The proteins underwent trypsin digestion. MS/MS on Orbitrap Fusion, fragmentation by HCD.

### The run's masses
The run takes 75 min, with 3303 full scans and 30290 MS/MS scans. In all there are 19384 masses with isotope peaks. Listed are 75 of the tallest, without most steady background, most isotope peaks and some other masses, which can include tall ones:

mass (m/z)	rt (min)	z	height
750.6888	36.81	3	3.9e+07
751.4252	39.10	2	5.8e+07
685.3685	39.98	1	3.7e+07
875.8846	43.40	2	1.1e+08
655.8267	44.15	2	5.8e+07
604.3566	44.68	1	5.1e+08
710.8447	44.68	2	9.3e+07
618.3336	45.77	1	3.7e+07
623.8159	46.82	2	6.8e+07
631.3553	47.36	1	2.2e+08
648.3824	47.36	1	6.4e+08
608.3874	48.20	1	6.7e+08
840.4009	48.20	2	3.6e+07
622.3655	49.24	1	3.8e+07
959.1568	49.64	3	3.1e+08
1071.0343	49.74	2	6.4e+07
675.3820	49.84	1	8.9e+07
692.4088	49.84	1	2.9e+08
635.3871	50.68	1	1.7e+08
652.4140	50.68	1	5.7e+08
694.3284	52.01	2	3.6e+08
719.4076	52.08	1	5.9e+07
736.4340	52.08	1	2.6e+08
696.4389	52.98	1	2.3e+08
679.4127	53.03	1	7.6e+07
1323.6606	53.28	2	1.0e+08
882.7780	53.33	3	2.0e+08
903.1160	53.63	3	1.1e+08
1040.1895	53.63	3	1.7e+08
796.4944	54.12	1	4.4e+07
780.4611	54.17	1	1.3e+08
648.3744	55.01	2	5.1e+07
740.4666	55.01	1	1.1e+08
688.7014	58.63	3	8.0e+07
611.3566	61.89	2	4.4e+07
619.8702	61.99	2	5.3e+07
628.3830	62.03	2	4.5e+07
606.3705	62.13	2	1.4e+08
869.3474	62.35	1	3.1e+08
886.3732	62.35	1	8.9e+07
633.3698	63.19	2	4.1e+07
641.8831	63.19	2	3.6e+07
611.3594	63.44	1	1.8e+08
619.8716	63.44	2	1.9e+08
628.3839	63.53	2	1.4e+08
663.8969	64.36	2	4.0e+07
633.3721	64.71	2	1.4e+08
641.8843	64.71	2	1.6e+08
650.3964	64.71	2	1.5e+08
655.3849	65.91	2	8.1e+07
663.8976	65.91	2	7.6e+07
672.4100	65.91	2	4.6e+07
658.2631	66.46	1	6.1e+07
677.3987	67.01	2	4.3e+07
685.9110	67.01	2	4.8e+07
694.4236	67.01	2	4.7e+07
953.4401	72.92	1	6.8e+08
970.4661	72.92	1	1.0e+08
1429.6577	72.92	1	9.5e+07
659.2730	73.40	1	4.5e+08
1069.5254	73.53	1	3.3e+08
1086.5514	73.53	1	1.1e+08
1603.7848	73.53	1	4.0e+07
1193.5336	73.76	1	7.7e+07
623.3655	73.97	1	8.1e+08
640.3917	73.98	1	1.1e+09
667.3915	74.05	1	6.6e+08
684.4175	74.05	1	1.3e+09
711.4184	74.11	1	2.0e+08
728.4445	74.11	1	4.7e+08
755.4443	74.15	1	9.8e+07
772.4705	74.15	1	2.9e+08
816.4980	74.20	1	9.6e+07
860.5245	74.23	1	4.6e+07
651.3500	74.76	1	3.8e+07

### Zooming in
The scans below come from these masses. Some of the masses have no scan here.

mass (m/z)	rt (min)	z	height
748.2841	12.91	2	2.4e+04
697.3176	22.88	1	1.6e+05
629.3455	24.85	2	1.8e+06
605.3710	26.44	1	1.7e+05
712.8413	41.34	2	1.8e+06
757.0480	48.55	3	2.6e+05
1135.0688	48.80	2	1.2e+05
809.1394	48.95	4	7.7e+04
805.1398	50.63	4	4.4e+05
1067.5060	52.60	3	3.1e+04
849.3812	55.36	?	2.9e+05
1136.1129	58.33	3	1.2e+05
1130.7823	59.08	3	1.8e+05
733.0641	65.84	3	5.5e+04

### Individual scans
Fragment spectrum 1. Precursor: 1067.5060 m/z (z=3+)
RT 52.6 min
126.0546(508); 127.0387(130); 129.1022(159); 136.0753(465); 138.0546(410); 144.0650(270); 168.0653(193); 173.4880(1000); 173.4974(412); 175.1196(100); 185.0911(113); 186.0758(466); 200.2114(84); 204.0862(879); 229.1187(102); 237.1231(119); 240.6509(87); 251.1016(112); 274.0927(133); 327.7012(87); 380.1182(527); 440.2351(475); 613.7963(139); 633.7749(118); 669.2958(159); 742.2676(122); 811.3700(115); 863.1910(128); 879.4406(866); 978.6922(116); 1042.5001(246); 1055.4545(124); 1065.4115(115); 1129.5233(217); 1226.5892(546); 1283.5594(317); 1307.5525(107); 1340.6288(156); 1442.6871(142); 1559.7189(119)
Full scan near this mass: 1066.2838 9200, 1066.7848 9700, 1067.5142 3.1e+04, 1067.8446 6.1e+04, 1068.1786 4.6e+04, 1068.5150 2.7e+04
Fragment annotation: y(1) at 175.1196, y(3) at 440.2351, y(7) at 879.4406, y(8) at 1042.5001, y(10) at 1226.5892, y(10)^2 at 613.7963, y(11) at 1340.6288, b(5) at 669.2958, b(9) at 1055.4545, b(11) at 1283.5594, b(11)-NH3^2 at 633.7749, imm Y at 136.0753
Sequence: [-17.0265]-QNKWETGNNLDVLTYTNPSYPNLDHQR
How sure: very likely, 90%

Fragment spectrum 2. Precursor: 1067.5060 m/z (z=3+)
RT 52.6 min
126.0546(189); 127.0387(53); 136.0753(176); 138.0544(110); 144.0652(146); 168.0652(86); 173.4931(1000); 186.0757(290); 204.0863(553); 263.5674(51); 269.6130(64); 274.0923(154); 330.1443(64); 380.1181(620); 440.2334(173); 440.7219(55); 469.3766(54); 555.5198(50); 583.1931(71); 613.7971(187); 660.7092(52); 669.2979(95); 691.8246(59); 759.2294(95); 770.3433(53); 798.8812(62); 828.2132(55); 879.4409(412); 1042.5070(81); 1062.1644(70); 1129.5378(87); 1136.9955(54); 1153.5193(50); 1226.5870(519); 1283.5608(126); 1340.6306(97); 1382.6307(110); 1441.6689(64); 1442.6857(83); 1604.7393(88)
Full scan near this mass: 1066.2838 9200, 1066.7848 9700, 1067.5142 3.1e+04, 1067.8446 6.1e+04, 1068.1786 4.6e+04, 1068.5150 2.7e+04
The same precursor as scan 1 and at about the same time. Shared peaks include that scan's b(5), b(11), y(3), y(7), y(8), y(10), y(10)^2 and y(11).
Fragment annotation: y(3) at 440.2334, y(7) at 879.4409, y(8) at 1042.5070, y(9) at 1129.5378, y(10) at 1226.5870, y(10)^2 at 613.7971, y(11) at 1340.6306, y(12) at 1441.6689, y(13) at 1604.7393, b(5) at 669.2979, b(6) at 770.3433, b(11) at 1283.5608, b(12) at 1382.6307, b(12)^2 at 691.8246, b(14)^2 at 798.8812, imm Y at 136.0753
Sequence: [-17.0265]-QNKWETGNNLDVLTYTNPSYPNLDHQR
How sure: very likely, 90%

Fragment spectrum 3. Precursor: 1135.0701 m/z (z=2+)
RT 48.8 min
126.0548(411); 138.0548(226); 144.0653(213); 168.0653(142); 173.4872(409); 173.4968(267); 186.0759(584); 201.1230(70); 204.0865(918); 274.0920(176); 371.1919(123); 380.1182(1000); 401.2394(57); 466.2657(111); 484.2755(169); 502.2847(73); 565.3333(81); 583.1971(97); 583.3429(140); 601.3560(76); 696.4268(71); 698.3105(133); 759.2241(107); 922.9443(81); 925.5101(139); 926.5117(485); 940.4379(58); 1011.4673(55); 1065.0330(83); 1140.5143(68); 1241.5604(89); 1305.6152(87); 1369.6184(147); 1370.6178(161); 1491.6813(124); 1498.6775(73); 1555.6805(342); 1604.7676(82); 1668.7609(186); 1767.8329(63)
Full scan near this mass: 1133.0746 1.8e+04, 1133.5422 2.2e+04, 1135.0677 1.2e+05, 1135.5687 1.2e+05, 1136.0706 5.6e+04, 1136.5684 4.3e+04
Fragment annotation: y(6) at 698.3105, y(8) at 940.4379, y(9) at 1011.4673, y(10) at 1140.5143, y(11) at 1241.5604, y(13) at 1369.6184, y(15) at 1555.6805, y(16) at 1668.7609, y(17) at 1767.8329, b(2) at 201.1230, b(5) at 502.2847, b(6) at 601.3560, y(13)-CH4SO at 1305.6152, y(15)-CH4SO at 1491.6813, y(16)-CH4SO at 1604.7676, b(4)-H2O at 371.1919, b(5)-H2O at 484.2755, b(6)-H2O at 583.3429, b(7)-H2O at 696.4268, VSTL internal at 401.2394, y(13) iso1 at 1370.6178
Sequence: TVSTLVLGEGATEAEISM[+15.9949]TSTR
How sure: near certain, 99%

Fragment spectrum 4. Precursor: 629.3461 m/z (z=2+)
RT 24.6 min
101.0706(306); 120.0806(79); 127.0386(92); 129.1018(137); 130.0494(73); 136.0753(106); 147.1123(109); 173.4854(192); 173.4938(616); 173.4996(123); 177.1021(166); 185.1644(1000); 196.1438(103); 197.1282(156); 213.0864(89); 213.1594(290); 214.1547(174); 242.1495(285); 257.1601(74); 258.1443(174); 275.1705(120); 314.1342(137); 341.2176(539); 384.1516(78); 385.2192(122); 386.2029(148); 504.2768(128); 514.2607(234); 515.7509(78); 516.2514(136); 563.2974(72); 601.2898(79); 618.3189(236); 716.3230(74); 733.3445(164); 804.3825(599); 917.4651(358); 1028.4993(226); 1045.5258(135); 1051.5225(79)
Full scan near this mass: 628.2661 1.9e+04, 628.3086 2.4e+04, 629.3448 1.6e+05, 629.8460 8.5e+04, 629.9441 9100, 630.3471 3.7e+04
Fragment annotation: y(1) at 147.1123, y(2) at 275.1705, y(4) at 504.2768, y(5) at 618.3189, y(6) at 733.3445, y(7) at 804.3825, y(8) at 917.4651, y(9) at 1045.5258, b(2) at 213.1594, b(3) at 341.2176, y(1)-H2O at 129.1018, y(2)-H2O at 257.1601, y(2)-NH3 at 258.1443, y(3)-H2O at 385.2192, y(3)-NH3 at 386.2029, y(5)-NH3 at 601.2898, y(6)-NH3 at 716.3230, y(9)-NH3 at 1028.4993, y(9)-H2O^2 at 514.2607, a(2) at 185.1644, IQ-CO internal at 214.1547, IQ internal at 242.1495, imm Q at 101.0706
Sequence: VIQIADNTQQK
How sure: near certain, 99%

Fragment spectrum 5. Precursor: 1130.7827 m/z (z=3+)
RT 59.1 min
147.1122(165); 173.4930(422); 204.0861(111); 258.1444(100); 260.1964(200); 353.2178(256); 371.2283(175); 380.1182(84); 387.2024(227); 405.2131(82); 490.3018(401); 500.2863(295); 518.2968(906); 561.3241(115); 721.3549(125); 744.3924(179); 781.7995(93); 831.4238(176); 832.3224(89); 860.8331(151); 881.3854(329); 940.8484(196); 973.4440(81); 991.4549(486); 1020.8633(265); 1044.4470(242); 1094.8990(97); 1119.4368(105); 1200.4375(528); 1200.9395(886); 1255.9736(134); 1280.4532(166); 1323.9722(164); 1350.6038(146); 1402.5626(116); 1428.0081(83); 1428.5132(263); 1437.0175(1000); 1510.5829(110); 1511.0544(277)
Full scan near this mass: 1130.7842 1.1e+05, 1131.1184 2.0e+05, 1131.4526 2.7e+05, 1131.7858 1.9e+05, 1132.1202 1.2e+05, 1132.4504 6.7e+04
Fragment annotation: y(1) at 147.1122, y(2) at 260.1964, y(5) at 561.3241, y(6) at 721.3549, y(7) at 881.3854, y(8) at 1044.4470, y(11) at 1402.5626, y(12)^2 at 781.7995, y(13)^2 at 832.3224, y(14)^2 at 860.8331, y(15)^2 at 940.8484, y(16)^2 at 1020.8633, y(19)^2 at 1200.4375, y(20)^2 at 1280.4532, y(21)^2 at 1323.9722, y(23)^2 at 1437.0175, b(3) at 258.1444, b(4) at 371.2283, b(5) at 518.2968, b(7) at 744.3924, b(8) at 831.4238, b(9) at 991.4549, b(12) at 1350.6038, y(23)-H2O^2 at 1428.0081, y(23)-NH3^2 at 1428.5132, b(4)-H2O at 353.2178, b(5)-H2O at 500.2863, b(9)-H2O at 973.4440, a(5) at 490.3018, y(19)^2 iso1 at 1200.9395
Sequence: GLSLFPESC[+57.0215]PDFC[+57.0215]C[+57.0215]GTC[+57.0215]DDQYC[+57.0215]C[+57.0215]SDVLK
How sure: near certain, 99%

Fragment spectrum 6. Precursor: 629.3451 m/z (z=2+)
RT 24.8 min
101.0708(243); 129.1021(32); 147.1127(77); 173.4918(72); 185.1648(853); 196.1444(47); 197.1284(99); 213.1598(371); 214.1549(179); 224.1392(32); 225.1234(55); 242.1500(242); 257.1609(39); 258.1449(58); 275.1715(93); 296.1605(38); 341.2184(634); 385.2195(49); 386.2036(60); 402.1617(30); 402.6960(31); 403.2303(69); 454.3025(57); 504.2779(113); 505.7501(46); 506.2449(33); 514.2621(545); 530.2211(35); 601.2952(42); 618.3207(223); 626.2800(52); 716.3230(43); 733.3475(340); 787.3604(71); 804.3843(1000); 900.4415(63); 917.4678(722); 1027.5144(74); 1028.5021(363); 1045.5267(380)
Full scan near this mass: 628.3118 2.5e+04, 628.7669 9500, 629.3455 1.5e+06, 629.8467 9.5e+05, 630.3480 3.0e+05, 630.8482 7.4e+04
The same precursor as scan 4 and at about the same time. Shared peaks include that scan's y(1), y(2), y(4), y(5), y(6), y(7), y(8) and y(9).
Fragment annotation: y(1) at 147.1127, y(2) at 275.1715, y(3) at 403.2303, y(4) at 504.2779, y(5) at 618.3207, y(6) at 733.3475, y(7) at 804.3843, y(7)^2 at 402.6960, y(8) at 917.4678, y(9) at 1045.5267, b(2) at 213.1598, b(3) at 341.2184, b(4) at 454.3025, y(1)-H2O at 129.1021, y(2)-H2O at 257.1609, y(2)-NH3 at 258.1449, y(3)-H2O at 385.2195, y(3)-NH3 at 386.2036, y(5)-NH3 at 601.2952, y(6)-NH3 at 716.3230, y(7)-NH3 at 787.3604, y(8)-NH3 at 900.4415, y(9)-H2O at 1027.5144, y(9)-NH3 at 1028.5021, y(9)-H2O^2 at 514.2621, a(2) at 185.1648, IQ-CO internal at 214.1549, IQ internal at 242.1500, ADNT internal at 402.1617, imm Q at 101.0708
Sequence: VIQIADNTQQK
How sure: near certain, 99%

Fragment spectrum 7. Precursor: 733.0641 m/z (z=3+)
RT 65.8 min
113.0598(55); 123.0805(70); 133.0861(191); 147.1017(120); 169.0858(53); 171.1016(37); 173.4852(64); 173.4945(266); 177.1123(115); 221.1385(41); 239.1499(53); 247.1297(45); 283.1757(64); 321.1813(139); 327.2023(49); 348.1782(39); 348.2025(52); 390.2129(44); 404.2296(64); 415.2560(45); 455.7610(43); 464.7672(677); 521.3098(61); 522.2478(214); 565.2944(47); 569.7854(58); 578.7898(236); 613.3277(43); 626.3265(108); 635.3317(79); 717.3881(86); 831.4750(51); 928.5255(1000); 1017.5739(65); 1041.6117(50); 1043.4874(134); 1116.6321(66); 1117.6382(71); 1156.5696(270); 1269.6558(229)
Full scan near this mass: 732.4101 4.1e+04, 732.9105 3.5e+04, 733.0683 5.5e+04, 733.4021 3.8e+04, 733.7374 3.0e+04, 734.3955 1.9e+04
Fragment annotation: y(7) at 831.4750, y(8) at 928.5255, y(8)^2 at 464.7672, y(9) at 1041.6117, y(9)^2 at 521.3098, b(9) at 1043.4874, b(9)^2 at 522.2478, b(10) at 1156.5696, b(10)^2 at 578.7898, b(11) at 1269.6558, b(11)^2 at 635.3317, y(8)-H2O^2 at 455.7610, b(10)-H2O^2 at 569.7854, b(11)-H2O^2 at 626.3265
Sequence: GTFKFVM[+15.9949]TDLLPGTWQVLK
How sure: toss-up, 60%

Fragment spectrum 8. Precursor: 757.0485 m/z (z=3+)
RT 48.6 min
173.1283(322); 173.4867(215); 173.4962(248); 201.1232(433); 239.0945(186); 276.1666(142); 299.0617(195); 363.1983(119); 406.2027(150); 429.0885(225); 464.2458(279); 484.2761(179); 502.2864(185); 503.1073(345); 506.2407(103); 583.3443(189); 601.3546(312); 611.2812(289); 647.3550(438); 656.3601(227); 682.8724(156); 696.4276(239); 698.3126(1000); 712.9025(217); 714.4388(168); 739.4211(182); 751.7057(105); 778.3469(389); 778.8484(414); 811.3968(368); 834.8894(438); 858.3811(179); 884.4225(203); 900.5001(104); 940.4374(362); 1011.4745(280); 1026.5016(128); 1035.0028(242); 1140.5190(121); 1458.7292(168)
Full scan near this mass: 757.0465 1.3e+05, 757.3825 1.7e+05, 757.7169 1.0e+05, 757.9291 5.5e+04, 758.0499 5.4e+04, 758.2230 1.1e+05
The same neutral mass as scan 3, in a different charge state and at about the same time. The peaks in common include scan 3's b(2), b(5), b(6), y(6), y(8), y(9) and y(10).
Fragment annotation: y(2) at 276.1666, y(3) at 363.1983, y(4) at 464.2458, y(5) at 611.2812, y(6) at 698.3126, y(7) at 811.3968, y(7)^2 at 406.2027, y(8) at 940.4374, y(9) at 1011.4745, y(9)^2 at 506.2407, y(10) at 1140.5190, y(15)^2 at 778.3469, y(16)^2 at 834.8894, y(17)^2 at 884.4225, y(20)^2 at 1035.0028, b(2) at 201.1232, b(5) at 502.2864, b(6) at 601.3546, b(7) at 714.4388, b(9) at 900.5001, b(15) at 1458.7292, y(20)-NH3^2 at 1026.5016, b(5)-H2O at 484.2761, b(6)-H2O at 583.3443, b(7)-H2O at 696.4276, a(2) at 173.1283, y(15)^2 iso1 at 778.8484
Sequence: TVSTLVLGEGATEAEISM[+15.9949]TSTR
How sure: near certain, 99%

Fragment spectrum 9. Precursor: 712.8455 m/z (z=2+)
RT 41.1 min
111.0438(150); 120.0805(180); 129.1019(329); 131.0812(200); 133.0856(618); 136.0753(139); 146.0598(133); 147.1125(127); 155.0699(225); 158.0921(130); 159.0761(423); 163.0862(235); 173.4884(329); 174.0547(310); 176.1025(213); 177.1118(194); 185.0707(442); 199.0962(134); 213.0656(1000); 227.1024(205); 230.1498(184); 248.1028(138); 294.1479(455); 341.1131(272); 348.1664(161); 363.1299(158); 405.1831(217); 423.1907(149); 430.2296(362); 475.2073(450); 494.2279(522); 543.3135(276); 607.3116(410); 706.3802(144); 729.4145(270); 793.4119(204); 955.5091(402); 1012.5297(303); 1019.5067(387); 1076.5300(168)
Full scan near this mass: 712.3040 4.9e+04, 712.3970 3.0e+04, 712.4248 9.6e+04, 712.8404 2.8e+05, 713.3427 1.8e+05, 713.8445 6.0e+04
Fragment annotation: y(1) at 147.1125, y(8) at 1019.5067, y(9) at 1076.5300, y(1)-H2O at 129.1019, imm F at 120.0805, imm Y at 136.0753
Sequence: SNFGPVW[+15.9949]YVPDK
How sure: long shot, 15%
Alternatives: SNFGPVWYVP[+15.9949]DK - long shot, 10%; SNFGP[+15.9949]VWYVPDK - long shot, 10%

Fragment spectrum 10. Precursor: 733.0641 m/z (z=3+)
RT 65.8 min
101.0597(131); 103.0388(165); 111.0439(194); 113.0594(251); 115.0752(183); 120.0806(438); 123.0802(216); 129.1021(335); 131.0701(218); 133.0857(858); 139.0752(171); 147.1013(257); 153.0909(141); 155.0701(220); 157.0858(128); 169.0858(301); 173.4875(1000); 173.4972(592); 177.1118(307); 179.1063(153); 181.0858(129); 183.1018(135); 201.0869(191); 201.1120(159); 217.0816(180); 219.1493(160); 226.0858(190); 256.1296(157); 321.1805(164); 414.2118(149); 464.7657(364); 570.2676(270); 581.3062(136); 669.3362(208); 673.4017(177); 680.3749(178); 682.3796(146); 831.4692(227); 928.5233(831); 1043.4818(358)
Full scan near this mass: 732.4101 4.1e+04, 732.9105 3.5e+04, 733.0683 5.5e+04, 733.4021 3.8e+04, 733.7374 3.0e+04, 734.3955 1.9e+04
Fragment annotation: y(5) at 673.4017, y(7) at 831.4692, y(8) at 928.5233, y(8)^2 at 464.7657, b(5) at 581.3062, b(6) at 680.3749, b(7)^2 at 414.2118, b(9) at 1043.4818, y(1)-H2O at 129.1021, PGT internal at 256.1296, PGTWQ internal at 570.2676, PGTWQV internal at 669.3362, imm F at 120.0806
Sequence: GTFKFVM[+15.9949]TDLLPGTWQVLK
How sure: very likely, 90%

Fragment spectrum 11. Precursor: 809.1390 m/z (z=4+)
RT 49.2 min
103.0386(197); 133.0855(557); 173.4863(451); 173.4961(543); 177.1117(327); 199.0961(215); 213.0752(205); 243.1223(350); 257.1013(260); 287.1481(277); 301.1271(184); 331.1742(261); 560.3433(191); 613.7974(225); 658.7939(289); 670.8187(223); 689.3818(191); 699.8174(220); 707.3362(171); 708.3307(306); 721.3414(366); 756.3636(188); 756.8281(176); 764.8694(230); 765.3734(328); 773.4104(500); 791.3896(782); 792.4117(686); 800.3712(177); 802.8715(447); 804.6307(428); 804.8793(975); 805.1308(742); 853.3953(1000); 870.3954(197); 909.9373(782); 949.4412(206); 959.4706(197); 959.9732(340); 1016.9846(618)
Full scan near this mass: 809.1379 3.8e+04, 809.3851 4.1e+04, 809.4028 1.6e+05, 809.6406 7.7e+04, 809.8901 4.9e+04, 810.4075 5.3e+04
Fragment annotation: y(10)^2 at 613.7974, y(11)^2 at 670.8187, y(12)^2 at 721.3414, y(13)^2 at 802.8715, y(14)^2 at 853.3953, y(15)^2 at 909.9373, y(16)^2 at 959.4706, y(17)^2 at 1016.9846, b(11)^2 at 658.7939, b(12)^2 at 708.3307, b(13)^2 at 764.8694, b(12)-NH3^2 at 699.8174, b(13)-NH3^2 at 756.3636, precursor-H2O^4 at 804.6307, precursor-NH3^4 at 804.8793, KW[+15.9949] internal at 331.1742, b(13)^2 iso1 at 765.3734, precursor-NH3^4 iso1 at 805.1308, y(16)^2 iso1 at 959.9732
Sequence: QNKW[+15.9949]ETGNNLDVLTYTNPSYPNLDHQR
How sure: long shot, 35%

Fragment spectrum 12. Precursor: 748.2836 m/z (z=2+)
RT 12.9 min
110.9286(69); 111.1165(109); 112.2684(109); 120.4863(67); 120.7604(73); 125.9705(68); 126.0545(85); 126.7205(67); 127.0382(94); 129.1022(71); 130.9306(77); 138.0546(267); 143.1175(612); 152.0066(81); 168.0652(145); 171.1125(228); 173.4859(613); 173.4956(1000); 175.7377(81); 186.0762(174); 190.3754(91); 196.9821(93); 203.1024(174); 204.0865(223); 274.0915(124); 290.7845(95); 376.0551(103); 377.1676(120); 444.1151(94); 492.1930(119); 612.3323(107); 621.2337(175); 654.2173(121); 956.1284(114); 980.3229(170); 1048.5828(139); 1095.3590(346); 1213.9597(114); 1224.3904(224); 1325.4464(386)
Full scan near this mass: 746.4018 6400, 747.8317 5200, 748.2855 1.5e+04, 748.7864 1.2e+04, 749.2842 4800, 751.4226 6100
Fragment annotation: y(3) at 377.1676, y(4) at 492.1930, y(5) at 621.2337, y(8) at 980.3229, y(9) at 1095.3590, y(10) at 1224.3904, y(11) at 1325.4464, b(2) at 171.1125, y(1)-H2O at 129.1022, y(11)-H2O^2 at 654.2173, a(2) at 143.1175
Sequence: AVTEDDEDEDDDK
How sure: near certain, 99%

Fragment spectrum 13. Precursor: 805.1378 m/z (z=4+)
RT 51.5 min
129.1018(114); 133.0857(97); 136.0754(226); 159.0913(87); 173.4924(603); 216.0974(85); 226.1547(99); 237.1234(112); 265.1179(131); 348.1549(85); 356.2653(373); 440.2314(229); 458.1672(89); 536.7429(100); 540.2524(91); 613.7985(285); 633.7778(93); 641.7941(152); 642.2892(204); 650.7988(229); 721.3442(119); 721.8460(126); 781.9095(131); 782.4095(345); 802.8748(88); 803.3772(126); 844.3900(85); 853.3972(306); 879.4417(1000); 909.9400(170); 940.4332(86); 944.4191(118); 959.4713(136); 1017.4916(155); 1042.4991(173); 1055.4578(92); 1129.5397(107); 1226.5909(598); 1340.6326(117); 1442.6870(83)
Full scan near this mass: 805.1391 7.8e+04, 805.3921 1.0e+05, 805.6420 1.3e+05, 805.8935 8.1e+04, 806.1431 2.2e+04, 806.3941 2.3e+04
Relative to scan 1, the neutral mass is about 17.03 Da heavier. The peaks in common include scan 1's y(3), y(7), y(8), y(10), y(10)^2 and y(11).
Fragment annotation: y(3) at 440.2314, y(7) at 879.4417, y(8) at 1042.4991, y(9) at 1129.5397, y(10) at 1226.5909, y(10)^2 at 613.7985, y(11) at 1340.6326, y(12)^2 at 721.3442, y(13)^2 at 802.8748, y(14)^2 at 853.3972, y(15)^2 at 909.9400, y(16)^2 at 959.4713, b(7) at 844.3900, b(9)^2 at 536.7429, b(11)^2 at 650.7988, b(4)-NH3 at 540.2524, b(8)-H2O at 940.4332, b(9)-NH3 at 1055.4578, b(11)-H2O^2 at 641.7941, b(11)-NH3^2 at 642.2892, TN internal at 216.0974, TY-CO internal at 237.1234, TY internal at 265.1179, PSY internal at 348.1549, imm Y at 136.0754, imm W at 159.0913, y(12)^2 iso1 at 721.8460, y(13)^2 iso1 at 803.3772
Sequence: QNKWETGNNLDVLTYTNPSYPNLDHQR
How sure: near certain, 99%

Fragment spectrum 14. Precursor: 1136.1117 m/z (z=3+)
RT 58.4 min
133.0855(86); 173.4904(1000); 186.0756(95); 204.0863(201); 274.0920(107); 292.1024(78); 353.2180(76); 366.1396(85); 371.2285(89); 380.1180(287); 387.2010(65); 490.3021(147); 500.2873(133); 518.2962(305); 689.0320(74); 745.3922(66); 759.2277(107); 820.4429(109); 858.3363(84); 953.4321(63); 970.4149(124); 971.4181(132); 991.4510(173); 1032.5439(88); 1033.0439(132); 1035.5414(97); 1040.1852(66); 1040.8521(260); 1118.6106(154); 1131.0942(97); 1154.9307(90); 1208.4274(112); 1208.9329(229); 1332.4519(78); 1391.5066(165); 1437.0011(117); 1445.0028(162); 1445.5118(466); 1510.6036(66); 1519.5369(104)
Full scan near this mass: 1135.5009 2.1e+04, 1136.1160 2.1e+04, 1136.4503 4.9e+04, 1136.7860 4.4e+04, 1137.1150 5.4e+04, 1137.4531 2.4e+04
Fragment annotation: y(19)^2 at 1208.4274, y(23)^2 at 1445.0028, b(4) at 371.2285, b(5) at 518.2962, b(9) at 991.4510, b(4)-H2O at 353.2180, b(5)-H2O at 500.2873, a(5) at 490.3021, y(19)^2 iso1 at 1208.9329, y(23)^2 iso1 at 1445.5118
Sequence: GLSLFPESC[+57.0215]P[+15.9949]DFC[+57.0215]C[+57.0215]GTC[+57.0215]DDQYC[+57.0215]C[+57.0215]SDVLK
How sure: long shot, 25%

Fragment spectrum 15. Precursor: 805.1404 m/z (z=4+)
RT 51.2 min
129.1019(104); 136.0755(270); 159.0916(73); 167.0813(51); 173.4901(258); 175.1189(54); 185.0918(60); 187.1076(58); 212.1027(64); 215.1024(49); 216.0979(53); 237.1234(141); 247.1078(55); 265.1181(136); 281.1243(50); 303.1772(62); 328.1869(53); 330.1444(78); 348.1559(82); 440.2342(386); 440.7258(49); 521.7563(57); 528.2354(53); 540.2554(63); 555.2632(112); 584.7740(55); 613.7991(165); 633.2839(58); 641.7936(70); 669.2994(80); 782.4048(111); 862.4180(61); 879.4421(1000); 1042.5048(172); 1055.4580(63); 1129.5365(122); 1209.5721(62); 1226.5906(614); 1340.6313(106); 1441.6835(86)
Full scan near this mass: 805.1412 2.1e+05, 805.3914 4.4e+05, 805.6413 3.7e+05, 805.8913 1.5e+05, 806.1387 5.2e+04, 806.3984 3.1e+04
Same precursor as scan 13 and at about the same time. Recurring here: that scan's y(3), y(7), y(8), y(9), y(10), y(10)^2 and y(11).
Fragment annotation: y(1) at 175.1189, y(2) at 303.1772, y(3) at 440.2342, y(4) at 555.2632, y(7) at 879.4421, y(8) at 1042.5048, y(8)^2 at 521.7563, y(9) at 1129.5365, y(10) at 1226.5906, y(10)^2 at 613.7991, y(11) at 1340.6313, y(12) at 1441.6835, y(7)-NH3 at 862.4180, y(10)-NH3 at 1209.5721, b(4)-NH3 at 540.2554, b(5)-NH3 at 669.2994, b(9)-NH3 at 1055.4580, b(9)-NH3^2 at 528.2354, b(10)-NH3^2 at 584.7740, b(11)-H2O^2 at 641.7936, PS-H2O internal at 167.0813, PS internal at 185.0918, DV-CO internal at 187.1076, NP internal at 212.1027, DV internal at 215.1024, TN internal at 216.0979, TY-CO internal at 237.1234, TY-H2O internal at 247.1078, TY internal at 265.1181, LDV internal at 328.1869, PSY-H2O internal at 330.1444, PSY internal at 348.1559, imm Y at 136.0755, imm W at 159.0916
Sequence: QNKWETGNNLDVLTYTNPSYPNLDHQR
How sure: very likely, 90%

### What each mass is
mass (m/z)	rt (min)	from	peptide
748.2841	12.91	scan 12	AVTEDDEDEDDDK
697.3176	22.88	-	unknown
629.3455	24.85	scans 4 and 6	VIQIADNTQQK
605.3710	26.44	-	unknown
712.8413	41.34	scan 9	SNFGPVW[+15.9949]YVPDK (only a guess)
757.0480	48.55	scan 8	TVSTLVLGEGATEAEISM[+15.9949]TSTR
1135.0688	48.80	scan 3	TVSTLVLGEGATEAEISM[+15.9949]TSTR
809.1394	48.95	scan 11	QNKW[+15.9949]ETGNNLDVLTYTNPSYPNLDHQR (only a guess)
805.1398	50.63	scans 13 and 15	QNKWETGNNLDVLTYTNPSYPNLDHQR
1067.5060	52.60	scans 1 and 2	[-17.0265]-QNKWETGNNLDVLTYTNPSYPNLDHQR
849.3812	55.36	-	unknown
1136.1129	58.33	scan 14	GLSLFPESC[+57.0215]P[+15.9949]DFC[+57.0215]C[+57.0215]GTC[+57.0215]DDQYC[+57.0215]C[+57.0215]SDVLK (only a guess)
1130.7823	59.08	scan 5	GLSLFPESC[+57.0215]PDFC[+57.0215]C[+57.0215]GTC[+57.0215]DDQYC[+57.0215]C[+57.0215]SDVLK
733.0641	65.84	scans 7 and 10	GTFKFVM[+15.9949]TDLLPGTWQVLK